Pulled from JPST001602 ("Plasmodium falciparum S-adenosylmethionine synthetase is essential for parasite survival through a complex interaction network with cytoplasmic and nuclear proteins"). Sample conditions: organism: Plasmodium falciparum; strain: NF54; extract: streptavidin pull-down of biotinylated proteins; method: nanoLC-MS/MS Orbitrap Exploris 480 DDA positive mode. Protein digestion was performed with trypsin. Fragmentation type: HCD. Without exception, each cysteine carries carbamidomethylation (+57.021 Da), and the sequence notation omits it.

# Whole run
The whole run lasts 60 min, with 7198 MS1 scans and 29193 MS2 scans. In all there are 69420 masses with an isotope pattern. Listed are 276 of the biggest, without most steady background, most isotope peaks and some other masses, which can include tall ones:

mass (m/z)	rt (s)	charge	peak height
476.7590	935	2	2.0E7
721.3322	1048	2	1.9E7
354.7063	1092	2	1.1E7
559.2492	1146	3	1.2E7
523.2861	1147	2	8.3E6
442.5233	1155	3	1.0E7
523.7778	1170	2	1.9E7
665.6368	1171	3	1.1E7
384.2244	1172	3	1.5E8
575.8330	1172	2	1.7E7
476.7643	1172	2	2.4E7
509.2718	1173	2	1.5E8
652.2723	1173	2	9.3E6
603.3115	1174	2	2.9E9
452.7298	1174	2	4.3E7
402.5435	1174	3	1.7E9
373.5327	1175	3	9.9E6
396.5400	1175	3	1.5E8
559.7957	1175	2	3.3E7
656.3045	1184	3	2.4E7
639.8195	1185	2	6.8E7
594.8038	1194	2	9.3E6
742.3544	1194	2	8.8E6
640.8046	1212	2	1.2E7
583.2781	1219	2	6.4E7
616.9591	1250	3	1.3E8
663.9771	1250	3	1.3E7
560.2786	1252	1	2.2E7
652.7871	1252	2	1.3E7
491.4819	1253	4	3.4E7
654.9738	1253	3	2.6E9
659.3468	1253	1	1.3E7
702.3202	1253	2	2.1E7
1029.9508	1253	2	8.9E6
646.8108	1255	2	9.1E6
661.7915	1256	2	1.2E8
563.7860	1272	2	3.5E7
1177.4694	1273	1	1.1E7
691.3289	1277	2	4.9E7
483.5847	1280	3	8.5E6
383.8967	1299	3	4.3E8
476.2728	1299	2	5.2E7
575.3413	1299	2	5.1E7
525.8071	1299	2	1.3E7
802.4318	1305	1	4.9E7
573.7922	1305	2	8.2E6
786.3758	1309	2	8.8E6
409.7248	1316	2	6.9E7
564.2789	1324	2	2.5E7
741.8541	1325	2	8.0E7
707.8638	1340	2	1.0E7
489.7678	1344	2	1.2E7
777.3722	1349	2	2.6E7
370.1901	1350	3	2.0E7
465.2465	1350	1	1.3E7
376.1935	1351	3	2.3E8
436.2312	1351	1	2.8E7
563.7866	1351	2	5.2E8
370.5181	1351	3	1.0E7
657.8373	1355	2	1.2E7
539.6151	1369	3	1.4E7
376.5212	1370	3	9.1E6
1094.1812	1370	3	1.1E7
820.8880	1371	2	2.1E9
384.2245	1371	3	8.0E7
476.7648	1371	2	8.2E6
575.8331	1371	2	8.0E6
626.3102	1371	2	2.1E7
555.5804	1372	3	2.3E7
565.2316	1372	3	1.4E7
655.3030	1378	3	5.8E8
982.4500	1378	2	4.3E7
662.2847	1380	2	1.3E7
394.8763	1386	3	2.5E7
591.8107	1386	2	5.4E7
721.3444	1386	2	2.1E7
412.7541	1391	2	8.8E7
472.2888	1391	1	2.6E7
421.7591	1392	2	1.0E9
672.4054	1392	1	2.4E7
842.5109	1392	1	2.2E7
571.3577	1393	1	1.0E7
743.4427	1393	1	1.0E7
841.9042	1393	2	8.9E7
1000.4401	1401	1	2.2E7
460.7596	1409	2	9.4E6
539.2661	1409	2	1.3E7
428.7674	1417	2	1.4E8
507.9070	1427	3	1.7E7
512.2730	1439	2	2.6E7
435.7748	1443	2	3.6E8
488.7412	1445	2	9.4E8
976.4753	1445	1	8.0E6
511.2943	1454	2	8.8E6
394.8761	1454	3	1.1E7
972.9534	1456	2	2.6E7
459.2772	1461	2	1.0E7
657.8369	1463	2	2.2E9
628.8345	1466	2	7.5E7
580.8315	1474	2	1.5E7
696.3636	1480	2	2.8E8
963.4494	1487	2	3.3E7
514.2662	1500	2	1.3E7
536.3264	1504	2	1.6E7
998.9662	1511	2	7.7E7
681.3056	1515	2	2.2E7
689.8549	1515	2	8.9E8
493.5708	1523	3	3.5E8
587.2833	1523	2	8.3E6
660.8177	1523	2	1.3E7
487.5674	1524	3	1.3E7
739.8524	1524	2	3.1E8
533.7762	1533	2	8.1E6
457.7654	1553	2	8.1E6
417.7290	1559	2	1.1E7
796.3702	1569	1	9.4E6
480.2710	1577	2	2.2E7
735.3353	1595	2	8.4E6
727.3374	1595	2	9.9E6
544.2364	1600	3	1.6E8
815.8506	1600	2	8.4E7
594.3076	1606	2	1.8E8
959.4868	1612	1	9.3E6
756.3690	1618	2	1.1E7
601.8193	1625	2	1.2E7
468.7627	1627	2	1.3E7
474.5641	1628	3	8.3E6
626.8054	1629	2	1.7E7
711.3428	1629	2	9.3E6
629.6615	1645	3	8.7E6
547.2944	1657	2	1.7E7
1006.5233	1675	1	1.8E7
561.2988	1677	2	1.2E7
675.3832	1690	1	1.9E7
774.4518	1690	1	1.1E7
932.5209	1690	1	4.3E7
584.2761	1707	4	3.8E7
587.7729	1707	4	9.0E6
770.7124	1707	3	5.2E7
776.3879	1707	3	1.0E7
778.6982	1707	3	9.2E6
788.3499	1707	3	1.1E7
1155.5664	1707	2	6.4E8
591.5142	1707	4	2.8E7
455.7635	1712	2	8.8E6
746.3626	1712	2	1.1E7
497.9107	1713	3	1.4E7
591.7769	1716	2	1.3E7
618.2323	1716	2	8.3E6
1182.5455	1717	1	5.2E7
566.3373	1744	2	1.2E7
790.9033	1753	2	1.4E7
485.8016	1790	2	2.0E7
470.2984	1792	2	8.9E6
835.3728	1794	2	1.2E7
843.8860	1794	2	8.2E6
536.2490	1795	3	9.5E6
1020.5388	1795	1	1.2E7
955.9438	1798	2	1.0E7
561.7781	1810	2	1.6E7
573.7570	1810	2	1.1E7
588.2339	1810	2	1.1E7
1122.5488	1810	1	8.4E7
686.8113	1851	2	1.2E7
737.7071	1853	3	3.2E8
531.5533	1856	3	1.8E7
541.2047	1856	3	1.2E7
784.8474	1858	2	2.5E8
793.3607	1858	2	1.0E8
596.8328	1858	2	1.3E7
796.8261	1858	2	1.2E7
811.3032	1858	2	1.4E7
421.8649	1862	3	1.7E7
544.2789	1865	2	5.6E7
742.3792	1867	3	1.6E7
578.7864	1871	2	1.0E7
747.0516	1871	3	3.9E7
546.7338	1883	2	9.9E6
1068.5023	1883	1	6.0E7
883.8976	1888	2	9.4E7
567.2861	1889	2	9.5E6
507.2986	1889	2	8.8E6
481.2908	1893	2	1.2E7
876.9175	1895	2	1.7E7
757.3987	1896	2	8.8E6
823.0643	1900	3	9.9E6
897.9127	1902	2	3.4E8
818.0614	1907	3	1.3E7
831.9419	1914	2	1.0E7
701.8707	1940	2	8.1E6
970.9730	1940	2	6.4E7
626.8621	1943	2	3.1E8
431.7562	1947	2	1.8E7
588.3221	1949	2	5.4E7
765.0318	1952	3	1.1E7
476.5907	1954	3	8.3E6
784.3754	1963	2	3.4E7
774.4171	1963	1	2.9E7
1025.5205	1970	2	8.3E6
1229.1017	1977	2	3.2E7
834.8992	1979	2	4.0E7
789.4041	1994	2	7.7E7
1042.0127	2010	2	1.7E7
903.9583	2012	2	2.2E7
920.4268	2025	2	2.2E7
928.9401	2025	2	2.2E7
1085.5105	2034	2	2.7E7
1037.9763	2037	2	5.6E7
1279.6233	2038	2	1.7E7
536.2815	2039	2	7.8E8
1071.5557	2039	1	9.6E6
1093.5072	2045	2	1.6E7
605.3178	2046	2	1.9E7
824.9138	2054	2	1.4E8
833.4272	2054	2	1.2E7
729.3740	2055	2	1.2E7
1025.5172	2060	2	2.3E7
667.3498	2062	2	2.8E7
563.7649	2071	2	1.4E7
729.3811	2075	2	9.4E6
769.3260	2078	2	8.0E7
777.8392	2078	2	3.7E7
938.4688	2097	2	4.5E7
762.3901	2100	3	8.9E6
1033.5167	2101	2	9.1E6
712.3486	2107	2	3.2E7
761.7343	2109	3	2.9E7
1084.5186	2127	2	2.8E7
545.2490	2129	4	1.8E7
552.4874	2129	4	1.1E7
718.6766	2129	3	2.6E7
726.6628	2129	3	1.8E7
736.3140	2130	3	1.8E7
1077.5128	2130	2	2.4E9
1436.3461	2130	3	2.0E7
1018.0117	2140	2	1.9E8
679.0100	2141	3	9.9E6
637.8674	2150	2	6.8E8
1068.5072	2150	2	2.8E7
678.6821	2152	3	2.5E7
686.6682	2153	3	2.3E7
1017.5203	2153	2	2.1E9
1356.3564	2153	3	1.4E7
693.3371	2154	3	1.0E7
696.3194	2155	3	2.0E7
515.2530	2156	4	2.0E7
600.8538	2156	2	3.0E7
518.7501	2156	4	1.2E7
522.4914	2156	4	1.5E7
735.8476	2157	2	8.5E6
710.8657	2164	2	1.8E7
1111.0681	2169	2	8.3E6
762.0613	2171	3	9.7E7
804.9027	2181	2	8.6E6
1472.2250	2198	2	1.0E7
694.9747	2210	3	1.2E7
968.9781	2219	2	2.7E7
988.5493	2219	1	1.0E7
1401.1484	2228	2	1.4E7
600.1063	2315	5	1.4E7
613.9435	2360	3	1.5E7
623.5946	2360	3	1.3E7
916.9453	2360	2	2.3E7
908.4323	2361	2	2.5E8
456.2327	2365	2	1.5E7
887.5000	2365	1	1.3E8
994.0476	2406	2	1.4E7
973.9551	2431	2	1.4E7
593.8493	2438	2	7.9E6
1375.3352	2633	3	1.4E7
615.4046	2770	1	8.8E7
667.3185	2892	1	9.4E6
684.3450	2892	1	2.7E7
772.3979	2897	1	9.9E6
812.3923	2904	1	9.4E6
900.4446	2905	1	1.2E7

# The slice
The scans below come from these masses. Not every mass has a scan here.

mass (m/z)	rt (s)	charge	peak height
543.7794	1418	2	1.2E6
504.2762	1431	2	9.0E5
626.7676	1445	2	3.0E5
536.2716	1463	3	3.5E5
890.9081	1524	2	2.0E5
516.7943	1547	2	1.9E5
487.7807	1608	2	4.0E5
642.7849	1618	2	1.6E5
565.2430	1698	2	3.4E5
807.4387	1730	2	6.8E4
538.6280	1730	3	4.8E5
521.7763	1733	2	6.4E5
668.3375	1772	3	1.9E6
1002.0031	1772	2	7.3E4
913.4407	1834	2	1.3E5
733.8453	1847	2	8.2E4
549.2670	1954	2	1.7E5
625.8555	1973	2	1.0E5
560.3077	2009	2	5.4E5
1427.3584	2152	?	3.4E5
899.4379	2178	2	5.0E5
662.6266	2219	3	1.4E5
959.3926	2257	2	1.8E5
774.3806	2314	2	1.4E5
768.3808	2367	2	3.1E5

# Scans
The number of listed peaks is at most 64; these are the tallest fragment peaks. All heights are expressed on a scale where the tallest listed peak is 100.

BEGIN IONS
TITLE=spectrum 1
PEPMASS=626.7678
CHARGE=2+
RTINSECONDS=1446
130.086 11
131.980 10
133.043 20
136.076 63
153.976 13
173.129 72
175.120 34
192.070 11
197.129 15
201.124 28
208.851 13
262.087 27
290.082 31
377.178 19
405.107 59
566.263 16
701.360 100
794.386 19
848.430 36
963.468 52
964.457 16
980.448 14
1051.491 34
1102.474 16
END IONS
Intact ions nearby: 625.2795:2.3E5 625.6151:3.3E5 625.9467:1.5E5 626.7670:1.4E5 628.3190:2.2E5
Peaks accounted for: 133.043 [a1], 173.129 [IS-CO internal], 175.120 [y1], 201.124 [IS internal], 262.087 [a2], 290.082 [b2], 377.178 [y3], 405.107 [b3], 701.360 [y6], 848.430 [y7]
Top candidate: CEDFPNISDR [99%]

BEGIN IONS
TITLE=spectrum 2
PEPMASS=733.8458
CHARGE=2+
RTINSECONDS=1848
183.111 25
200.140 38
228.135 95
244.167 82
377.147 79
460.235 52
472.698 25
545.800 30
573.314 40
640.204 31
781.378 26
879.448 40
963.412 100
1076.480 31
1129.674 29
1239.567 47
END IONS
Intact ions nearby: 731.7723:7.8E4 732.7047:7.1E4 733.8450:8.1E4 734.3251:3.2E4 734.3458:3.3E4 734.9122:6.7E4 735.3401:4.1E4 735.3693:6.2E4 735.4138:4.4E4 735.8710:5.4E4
Peaks accounted for: 200.140 [a2], 228.135 [b2], 460.235 [y4], 573.314 [y5], 963.412 [y8], 1076.480 [y9], 1239.567 [y10]
Top candidate: INYLCDDIPMGR [90%]

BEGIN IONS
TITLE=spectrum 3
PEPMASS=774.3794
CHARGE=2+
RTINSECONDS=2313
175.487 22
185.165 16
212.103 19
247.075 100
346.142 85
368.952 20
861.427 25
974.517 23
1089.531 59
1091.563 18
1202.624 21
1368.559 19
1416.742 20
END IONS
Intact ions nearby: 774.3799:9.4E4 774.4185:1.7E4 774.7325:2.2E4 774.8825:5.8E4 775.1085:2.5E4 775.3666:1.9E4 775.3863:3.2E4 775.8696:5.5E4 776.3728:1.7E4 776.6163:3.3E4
Peaks accounted for: 247.075 [b2], 346.142 [b3], 861.427 [y7], 974.517 [y8], 1089.531 [y9], 1202.624 [y10]
Top candidate: MDVIDLEDEIIDK [90%]

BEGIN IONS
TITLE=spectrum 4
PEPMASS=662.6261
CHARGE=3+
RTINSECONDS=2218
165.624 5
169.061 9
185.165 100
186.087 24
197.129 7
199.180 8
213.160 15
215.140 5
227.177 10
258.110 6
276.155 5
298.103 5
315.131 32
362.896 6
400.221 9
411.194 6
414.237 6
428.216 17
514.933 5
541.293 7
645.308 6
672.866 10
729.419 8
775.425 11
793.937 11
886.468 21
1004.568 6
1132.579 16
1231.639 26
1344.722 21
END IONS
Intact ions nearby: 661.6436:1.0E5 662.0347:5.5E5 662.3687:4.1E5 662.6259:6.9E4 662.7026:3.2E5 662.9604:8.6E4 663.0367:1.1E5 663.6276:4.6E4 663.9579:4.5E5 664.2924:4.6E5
Peaks accounted for: no ion series assigned
Top candidate: unassigned

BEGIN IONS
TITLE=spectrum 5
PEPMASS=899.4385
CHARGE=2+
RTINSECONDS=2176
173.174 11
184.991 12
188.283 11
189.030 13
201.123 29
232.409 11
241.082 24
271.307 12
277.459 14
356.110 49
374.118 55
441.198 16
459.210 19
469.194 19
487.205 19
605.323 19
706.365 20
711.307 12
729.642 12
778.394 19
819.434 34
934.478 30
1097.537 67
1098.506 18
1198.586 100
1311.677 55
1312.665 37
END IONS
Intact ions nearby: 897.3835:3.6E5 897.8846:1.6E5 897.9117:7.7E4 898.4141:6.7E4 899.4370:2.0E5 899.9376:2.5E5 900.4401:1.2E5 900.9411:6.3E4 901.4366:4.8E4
Peaks accounted for: 241.082 [b2-H2O], 356.110 [b3-H2O], 374.118 [b3], 459.210 [a4], 469.194 [b4-H2O], 487.205 [b4], 605.323 [y5], 706.365 [y6], 819.434 [y7], 934.478 [y8], 1097.537 [y9], 1198.586 [y10], 1311.677 [y11]
Top candidate: EEDILTYDLTTDLEK [99%]

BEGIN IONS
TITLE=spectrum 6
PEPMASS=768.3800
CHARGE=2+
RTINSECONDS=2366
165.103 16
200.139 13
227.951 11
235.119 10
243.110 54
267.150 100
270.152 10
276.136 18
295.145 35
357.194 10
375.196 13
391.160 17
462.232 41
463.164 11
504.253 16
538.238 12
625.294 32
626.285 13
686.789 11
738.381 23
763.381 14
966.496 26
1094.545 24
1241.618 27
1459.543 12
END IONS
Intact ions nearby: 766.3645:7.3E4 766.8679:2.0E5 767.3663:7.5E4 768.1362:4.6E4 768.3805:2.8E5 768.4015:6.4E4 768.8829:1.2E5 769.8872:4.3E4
Peaks accounted for: 267.150 [a2], 276.136 [FQ internal], 295.145 [b2], 375.196 [y3], 391.160 [FQD internal], 462.232 [y4], 625.294 [y5], 738.381 [y6], 966.496 [y8], 1094.545 [y9], 1241.618 [y10]
Top candidate: FFFQDLIYSNNK [99%]

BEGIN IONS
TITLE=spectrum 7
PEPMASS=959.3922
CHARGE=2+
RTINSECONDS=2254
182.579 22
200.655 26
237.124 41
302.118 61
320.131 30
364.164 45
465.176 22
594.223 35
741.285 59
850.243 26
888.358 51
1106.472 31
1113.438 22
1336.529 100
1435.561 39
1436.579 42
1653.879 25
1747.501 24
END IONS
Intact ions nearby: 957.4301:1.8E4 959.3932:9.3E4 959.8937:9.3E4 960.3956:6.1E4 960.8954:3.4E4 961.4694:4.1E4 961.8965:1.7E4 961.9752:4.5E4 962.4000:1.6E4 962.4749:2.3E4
Peaks accounted for: 302.118 [b3-H2O], 320.131 [b3], 364.164 [y3], 465.176 [b4-H2O], 594.223 [y5], 741.285 [y6], 888.358 [y7], 1106.472 [y9], 1336.529 [y11], 1435.561 [y12]
Top candidate: MSTYVDDFAFFDDCGK [99%]

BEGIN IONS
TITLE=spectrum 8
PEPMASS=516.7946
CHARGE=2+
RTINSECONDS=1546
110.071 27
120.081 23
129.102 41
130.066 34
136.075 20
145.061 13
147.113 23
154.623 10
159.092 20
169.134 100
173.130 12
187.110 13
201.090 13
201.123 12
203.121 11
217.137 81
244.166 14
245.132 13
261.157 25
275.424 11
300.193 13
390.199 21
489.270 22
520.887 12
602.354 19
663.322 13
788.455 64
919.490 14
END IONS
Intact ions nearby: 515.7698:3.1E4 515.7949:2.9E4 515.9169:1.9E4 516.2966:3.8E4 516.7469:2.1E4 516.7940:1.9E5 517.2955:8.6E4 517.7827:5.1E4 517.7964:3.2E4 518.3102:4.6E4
Peaks accounted for: 129.102 [y1-H2O], 147.113 [y1], 187.110 [SV internal], 217.137 [a2], 245.132 [b2], 261.157 [y2], 300.193 [SVI internal], 390.199 [y3], 489.270 [y4], 602.354 [y5], 788.455 [y7], 919.490 [y8]
Top candidate: LMSVIVENK [99%]

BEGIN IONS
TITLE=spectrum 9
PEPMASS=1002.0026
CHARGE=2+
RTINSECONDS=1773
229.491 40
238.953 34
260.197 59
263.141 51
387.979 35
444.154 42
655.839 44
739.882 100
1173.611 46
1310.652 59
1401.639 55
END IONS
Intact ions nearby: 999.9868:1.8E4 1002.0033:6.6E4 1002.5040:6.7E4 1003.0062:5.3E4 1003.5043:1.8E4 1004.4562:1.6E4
Peaks accounted for: 260.197 [y2], 263.141 [b2], 655.839 [y12++], 739.882 [y14++], 1173.611 [y11], 1310.652 [y12], 1401.639 [b13]
Top candidate: VYFDPAHESGAINVNEIK [90%]

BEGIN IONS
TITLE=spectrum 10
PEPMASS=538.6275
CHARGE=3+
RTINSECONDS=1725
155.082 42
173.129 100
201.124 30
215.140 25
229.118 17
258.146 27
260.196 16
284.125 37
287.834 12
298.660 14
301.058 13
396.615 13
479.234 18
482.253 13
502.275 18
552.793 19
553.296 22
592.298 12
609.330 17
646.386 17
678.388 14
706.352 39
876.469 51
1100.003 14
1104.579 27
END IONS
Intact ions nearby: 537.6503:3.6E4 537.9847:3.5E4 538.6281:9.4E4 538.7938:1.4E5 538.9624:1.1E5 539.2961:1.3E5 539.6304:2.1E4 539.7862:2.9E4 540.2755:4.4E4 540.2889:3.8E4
Peaks accounted for: 155.082 [b2], 260.196 [y2], 284.125 [b3], 502.275 [y8++], 552.793 [y9++], 553.296 [y9++ 13C], 609.330 [y10++], 646.386 [y5], 1104.579 [y9]
Top candidate: GPEIITEEVKEEIK [99%]

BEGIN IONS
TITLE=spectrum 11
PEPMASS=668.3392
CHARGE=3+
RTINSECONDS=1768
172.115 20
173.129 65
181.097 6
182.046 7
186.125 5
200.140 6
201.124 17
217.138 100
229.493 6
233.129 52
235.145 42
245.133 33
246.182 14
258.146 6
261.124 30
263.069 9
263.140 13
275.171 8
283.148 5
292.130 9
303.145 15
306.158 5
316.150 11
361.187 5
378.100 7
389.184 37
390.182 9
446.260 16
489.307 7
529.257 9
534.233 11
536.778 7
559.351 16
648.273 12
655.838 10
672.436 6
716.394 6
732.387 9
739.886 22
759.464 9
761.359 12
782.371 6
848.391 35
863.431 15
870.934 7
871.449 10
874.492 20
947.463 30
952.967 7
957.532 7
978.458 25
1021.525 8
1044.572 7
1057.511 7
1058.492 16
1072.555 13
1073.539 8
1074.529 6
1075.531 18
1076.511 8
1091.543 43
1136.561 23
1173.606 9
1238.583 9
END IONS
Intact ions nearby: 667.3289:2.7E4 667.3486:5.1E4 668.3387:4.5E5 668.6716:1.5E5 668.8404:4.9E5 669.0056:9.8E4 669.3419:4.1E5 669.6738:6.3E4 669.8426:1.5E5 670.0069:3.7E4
The same neutral mass as scan 9, at another charge and at about the same time. Shared peaks include scan 9's b2, y11, y12++ and y14++.
Peaks accounted for: 235.145 [a2], 263.140 [b2], 655.838 [y12++], 716.394 [y6], 739.886 [y14++], 870.934 [y16++], 957.532 [y9], 1044.572 [y10], 1173.606 [y11]
Top candidate: VYFDPAHESGAINVNEIK [90%]
Likely also present: MILDMNETIQK (2+, m/z 668.34): 245.133 [b2], 275.171 [y2], 489.307 [y4], 732.387 [y6], 863.431 [y7], 978.458 [y8], 1091.543 [y9]

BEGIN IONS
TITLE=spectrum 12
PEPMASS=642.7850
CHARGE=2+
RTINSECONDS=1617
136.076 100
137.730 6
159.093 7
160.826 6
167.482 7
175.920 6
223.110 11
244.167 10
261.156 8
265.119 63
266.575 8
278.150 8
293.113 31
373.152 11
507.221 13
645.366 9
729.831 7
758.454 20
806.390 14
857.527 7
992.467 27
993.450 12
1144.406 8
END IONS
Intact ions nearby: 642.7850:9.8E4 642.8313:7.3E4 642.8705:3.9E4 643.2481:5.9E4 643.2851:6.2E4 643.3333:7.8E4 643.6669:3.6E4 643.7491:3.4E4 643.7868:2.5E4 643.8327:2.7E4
Peaks accounted for: 136.076 [imm. Y], 159.093 [imm. W], 265.119 [a2], 278.150 [y2], 293.113 [b2], 373.152 [GEW internal], 507.221 [y4], 806.390 [y6], 992.467 [y8]
Top candidate: YEGEWINDMK [90%]

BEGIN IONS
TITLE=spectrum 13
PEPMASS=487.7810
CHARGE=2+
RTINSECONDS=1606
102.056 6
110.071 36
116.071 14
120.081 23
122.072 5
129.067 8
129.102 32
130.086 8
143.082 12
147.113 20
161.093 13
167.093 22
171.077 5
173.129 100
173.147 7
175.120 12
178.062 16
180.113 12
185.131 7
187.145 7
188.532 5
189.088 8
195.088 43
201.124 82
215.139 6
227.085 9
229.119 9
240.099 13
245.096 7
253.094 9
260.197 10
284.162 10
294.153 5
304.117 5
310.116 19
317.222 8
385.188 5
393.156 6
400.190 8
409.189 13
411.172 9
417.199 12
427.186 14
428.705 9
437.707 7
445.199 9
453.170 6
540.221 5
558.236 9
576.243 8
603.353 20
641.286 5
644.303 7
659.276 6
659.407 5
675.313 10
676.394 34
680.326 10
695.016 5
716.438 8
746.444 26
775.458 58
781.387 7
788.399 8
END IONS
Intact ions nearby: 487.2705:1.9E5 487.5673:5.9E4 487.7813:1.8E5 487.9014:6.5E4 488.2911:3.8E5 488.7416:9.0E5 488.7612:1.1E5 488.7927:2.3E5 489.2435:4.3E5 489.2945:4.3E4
Peaks accounted for: 129.102 [y1-H2O], 130.086 [y1-NH3], 147.113 [y1], 201.124 [a2], 229.119 [b2], 260.197 [y2], 317.222 [y3], 417.199 [b4], 659.407 [y6], 746.444 [y7]
Top candidate: DLSTQIGLK [99%]

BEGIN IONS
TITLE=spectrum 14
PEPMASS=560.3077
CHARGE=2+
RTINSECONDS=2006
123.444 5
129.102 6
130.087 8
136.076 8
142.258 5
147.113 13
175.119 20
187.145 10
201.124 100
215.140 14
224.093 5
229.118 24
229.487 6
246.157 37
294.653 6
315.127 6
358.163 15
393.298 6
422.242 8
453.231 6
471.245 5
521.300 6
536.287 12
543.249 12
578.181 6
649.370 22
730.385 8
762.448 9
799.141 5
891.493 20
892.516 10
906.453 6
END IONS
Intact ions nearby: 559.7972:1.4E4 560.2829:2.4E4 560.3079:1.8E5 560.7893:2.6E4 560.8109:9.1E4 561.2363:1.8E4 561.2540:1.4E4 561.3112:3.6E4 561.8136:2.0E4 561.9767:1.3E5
Peaks accounted for: 129.102 [y1-H2O], 130.087 [y1-NH3], 147.113 [y1], 201.124 [a2], 229.118 [b2], 358.163 [b3], 422.242 [y3], 453.231 [b4-H2O], 471.245 [b4], 536.287 [y4], 649.370 [y5], 762.448 [y6], 891.493 [y7]
Top candidate: DIEILNFQK [99%]

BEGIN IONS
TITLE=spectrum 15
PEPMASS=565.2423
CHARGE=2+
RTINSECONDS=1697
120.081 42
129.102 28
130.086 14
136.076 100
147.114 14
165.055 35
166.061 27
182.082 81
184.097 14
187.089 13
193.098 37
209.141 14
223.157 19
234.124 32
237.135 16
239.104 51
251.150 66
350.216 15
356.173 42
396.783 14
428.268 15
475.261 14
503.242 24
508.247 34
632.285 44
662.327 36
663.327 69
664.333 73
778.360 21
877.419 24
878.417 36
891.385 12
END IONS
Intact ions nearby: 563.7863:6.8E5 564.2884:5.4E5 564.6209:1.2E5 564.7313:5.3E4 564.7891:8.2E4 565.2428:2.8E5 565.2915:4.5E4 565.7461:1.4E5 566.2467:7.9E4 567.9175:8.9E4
Peaks accounted for: 120.081 [imm. F], 136.076 [imm. Y], 182.082 [y1], 239.104 [y2], 356.173 [b3], 503.242 [b4], 632.285 [b5], 891.385 [b7]
Top candidate: FAHFEMQGY [99%]

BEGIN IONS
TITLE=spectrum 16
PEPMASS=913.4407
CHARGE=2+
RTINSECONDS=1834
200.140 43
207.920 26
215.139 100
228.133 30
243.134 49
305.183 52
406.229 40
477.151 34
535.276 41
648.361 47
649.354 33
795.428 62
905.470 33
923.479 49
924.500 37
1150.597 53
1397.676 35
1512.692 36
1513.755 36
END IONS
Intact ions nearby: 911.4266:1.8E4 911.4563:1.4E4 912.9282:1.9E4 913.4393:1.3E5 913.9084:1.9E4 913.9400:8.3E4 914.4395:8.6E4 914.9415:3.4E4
Peaks accounted for: 200.140 [y2-H2O], 215.139 [a2], 228.133 [NI internal], 243.134 [b2], 305.183 [y3], 406.229 [y4], 535.276 [y5], 648.361 [y6], 795.428 [y7], 905.470 [y8-H2O], 923.479 [y8], 1150.597 [y10], 1397.676 [y12], 1512.692 [y13]
Top candidate: ELADSCNIQFLETSAK [99%]

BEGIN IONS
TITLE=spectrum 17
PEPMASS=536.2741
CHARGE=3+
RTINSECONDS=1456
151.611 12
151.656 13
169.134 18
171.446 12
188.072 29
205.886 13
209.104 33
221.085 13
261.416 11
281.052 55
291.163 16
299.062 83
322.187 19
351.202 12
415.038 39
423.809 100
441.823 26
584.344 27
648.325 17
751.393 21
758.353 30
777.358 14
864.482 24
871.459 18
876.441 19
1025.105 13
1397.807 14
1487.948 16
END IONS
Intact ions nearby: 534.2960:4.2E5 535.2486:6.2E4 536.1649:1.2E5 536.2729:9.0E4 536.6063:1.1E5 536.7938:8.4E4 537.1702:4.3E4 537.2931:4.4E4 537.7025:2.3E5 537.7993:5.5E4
Peaks accounted for: 291.163 [y3], 584.344 [b5], 648.325 [y6], 777.358 [y7], 876.441 [y8]
Top candidate: KIDNLM[+15.9949]VEELDGSK [90%]

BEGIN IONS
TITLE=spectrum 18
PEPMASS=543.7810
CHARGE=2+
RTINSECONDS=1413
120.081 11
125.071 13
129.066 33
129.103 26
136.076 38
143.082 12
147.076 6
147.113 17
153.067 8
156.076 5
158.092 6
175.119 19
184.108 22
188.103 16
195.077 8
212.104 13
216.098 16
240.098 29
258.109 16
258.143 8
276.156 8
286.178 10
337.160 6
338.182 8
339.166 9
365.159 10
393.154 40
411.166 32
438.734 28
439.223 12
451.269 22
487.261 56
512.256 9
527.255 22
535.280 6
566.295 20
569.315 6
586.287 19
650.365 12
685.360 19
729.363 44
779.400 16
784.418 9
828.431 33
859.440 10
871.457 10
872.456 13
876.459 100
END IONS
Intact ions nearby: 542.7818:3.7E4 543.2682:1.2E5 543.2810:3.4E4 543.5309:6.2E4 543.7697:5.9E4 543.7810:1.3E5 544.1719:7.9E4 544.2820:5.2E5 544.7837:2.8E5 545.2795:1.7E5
Peaks accounted for: 120.081 [imm. F], 129.103 [y1-H2O], 136.076 [imm. Y], 147.113 [y1], 188.103 [a2], 216.098 [b2], 258.143 [y2-H2O], 276.156 [y2], 286.178 [SVV internal], 439.223 [y3], 586.287 [y4], 685.360 [y5], 784.418 [y6], 871.457 [y7]
Top candidate: NTSVVFYEK [99%]

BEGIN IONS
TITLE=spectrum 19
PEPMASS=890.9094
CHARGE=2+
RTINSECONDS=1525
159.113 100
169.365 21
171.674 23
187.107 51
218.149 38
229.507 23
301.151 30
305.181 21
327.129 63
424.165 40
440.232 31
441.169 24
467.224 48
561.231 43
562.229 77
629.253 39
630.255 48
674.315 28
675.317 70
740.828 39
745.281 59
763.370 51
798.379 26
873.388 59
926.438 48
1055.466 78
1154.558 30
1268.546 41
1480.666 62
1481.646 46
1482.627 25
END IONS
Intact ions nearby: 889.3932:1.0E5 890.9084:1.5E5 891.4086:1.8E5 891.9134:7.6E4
Peaks accounted for: 159.113 [a2], 187.107 [b2], 218.149 [y2], 301.151 [b3], 327.129 [NPD internal], 740.828 [y13++], 763.370 [y7], 926.438 [y8], 1055.466 [y9], 1154.558 [y10], 1480.666 [y13]
Top candidate: SVNPDNVEYGEEMVAK [90%]

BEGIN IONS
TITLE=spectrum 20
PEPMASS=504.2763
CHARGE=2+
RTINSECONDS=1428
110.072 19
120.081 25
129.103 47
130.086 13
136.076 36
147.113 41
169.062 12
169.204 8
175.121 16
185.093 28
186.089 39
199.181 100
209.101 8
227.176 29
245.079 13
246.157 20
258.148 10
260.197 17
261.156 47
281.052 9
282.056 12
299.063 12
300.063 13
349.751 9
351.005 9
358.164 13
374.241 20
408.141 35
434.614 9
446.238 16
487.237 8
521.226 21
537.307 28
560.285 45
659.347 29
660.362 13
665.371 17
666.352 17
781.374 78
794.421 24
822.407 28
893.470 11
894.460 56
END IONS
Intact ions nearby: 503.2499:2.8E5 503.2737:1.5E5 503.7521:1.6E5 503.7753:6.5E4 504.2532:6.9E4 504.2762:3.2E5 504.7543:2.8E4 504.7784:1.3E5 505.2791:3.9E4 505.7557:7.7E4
Peaks accounted for: 129.103 [y1-H2O], 130.086 [y1-NH3], 136.076 [imm. Y], 147.113 [y1], 199.181 [a2], 227.176 [b2], 245.079 [DE internal], 261.156 [y2], 358.164 [LDE internal], 374.241 [y3], 408.141 [DEY internal], 521.226 [LDEY internal], 537.307 [y4], 666.352 [y5], 781.374 [y6], 894.460 [y7]
Top candidate: ILDEYINK [99%]

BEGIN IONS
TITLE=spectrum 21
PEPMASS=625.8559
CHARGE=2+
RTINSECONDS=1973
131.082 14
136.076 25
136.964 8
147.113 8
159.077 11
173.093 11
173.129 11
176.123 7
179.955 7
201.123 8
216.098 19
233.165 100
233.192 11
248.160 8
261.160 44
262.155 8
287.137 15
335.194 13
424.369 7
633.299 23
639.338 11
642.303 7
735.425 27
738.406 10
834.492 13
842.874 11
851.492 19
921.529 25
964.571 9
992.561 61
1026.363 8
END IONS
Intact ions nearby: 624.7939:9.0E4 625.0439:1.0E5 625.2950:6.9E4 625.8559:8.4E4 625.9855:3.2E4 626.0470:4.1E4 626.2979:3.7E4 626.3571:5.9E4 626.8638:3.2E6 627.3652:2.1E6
Peaks accounted for: 131.082 [a2], 136.076 [imm. Y], 147.113 [y1], 159.077 [b2], 216.098 [b3], 248.160 [y2], 287.137 [b4], 639.338 [y5], 738.406 [y6], 851.492 [y7], 964.571 [y8]
Top candidate: SAGAILVYDITK [99%]

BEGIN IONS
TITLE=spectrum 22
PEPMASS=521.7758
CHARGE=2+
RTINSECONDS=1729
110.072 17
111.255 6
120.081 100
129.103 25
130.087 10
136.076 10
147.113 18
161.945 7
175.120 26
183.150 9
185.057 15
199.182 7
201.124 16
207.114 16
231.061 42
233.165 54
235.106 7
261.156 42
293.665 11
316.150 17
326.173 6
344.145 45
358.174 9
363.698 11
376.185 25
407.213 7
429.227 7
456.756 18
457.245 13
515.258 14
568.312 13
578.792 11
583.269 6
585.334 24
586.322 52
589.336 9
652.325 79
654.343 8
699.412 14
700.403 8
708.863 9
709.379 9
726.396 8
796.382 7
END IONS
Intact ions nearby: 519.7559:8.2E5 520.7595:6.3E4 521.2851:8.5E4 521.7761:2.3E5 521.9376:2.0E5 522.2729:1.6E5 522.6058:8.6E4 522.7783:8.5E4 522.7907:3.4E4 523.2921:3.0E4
Peaks accounted for: 129.103 [y1-H2O], 130.087 [y1-NH3], 147.113 [y1], 231.061 [b2], 261.156 [y2], 293.665 [y5++], 316.150 [a3], 326.173 [PLN[+0.9840] internal], 344.145 [b3], 358.174 [y3-H2O], 376.185 [y3], 586.322 [y5], 699.412 [y6]
Top candidate: DDLLPLN[+0.9840]NK [95%]

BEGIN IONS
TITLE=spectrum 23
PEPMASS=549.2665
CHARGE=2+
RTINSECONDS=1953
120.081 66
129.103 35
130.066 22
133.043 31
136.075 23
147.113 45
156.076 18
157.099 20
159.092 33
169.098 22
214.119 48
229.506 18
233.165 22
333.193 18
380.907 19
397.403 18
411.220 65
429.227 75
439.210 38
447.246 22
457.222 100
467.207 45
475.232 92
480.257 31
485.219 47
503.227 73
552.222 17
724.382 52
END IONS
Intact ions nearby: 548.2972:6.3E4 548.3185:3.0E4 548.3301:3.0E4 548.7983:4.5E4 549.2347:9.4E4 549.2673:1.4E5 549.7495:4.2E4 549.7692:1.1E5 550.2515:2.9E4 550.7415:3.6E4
Peaks accounted for: 120.081 [imm. F], 129.103 [y1-H2O], 133.043 [imm. C(cam)], 147.113 [y1], 159.092 [imm. W], 214.119 [b2], 333.193 [y2], 480.257 [y3], 724.382 [y5]
Top candidate: VNCPFFWK [90%]

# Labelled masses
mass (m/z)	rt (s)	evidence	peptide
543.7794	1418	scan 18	NTSVVFYEK
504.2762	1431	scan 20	ILDEYINK
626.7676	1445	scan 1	CEDFPNISDR
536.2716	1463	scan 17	KIDNLM[+15.9949]VEELDGSK
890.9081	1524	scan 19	SVNPDNVEYGEEMVAK
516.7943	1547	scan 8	LMSVIVENK
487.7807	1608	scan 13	DLSTQIGLK
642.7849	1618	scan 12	YEGEWINDMK
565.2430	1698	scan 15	FAHFEMQGY
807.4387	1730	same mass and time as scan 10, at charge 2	GPEIITEEVKEEIK
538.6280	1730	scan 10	GPEIITEEVKEEIK
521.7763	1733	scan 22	DDLLPLN[+0.9840]NK
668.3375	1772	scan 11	VYFDPAHESGAINVNEIK
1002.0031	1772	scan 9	VYFDPAHESGAINVNEIK
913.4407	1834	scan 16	ELADSCNIQFLETSAK
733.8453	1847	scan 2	INYLCDDIPMGR
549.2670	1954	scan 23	VNCPFFWK
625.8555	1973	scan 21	SAGAILVYDITK
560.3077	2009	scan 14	DIEILNFQK
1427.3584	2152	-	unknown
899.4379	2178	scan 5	EEDILTYDLTTDLEK
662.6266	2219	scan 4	unknown
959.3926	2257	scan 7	MSTYVDDFAFFDDCGK
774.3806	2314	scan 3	MDVIDLEDEIIDK
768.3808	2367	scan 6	FFFQDLIYSNNK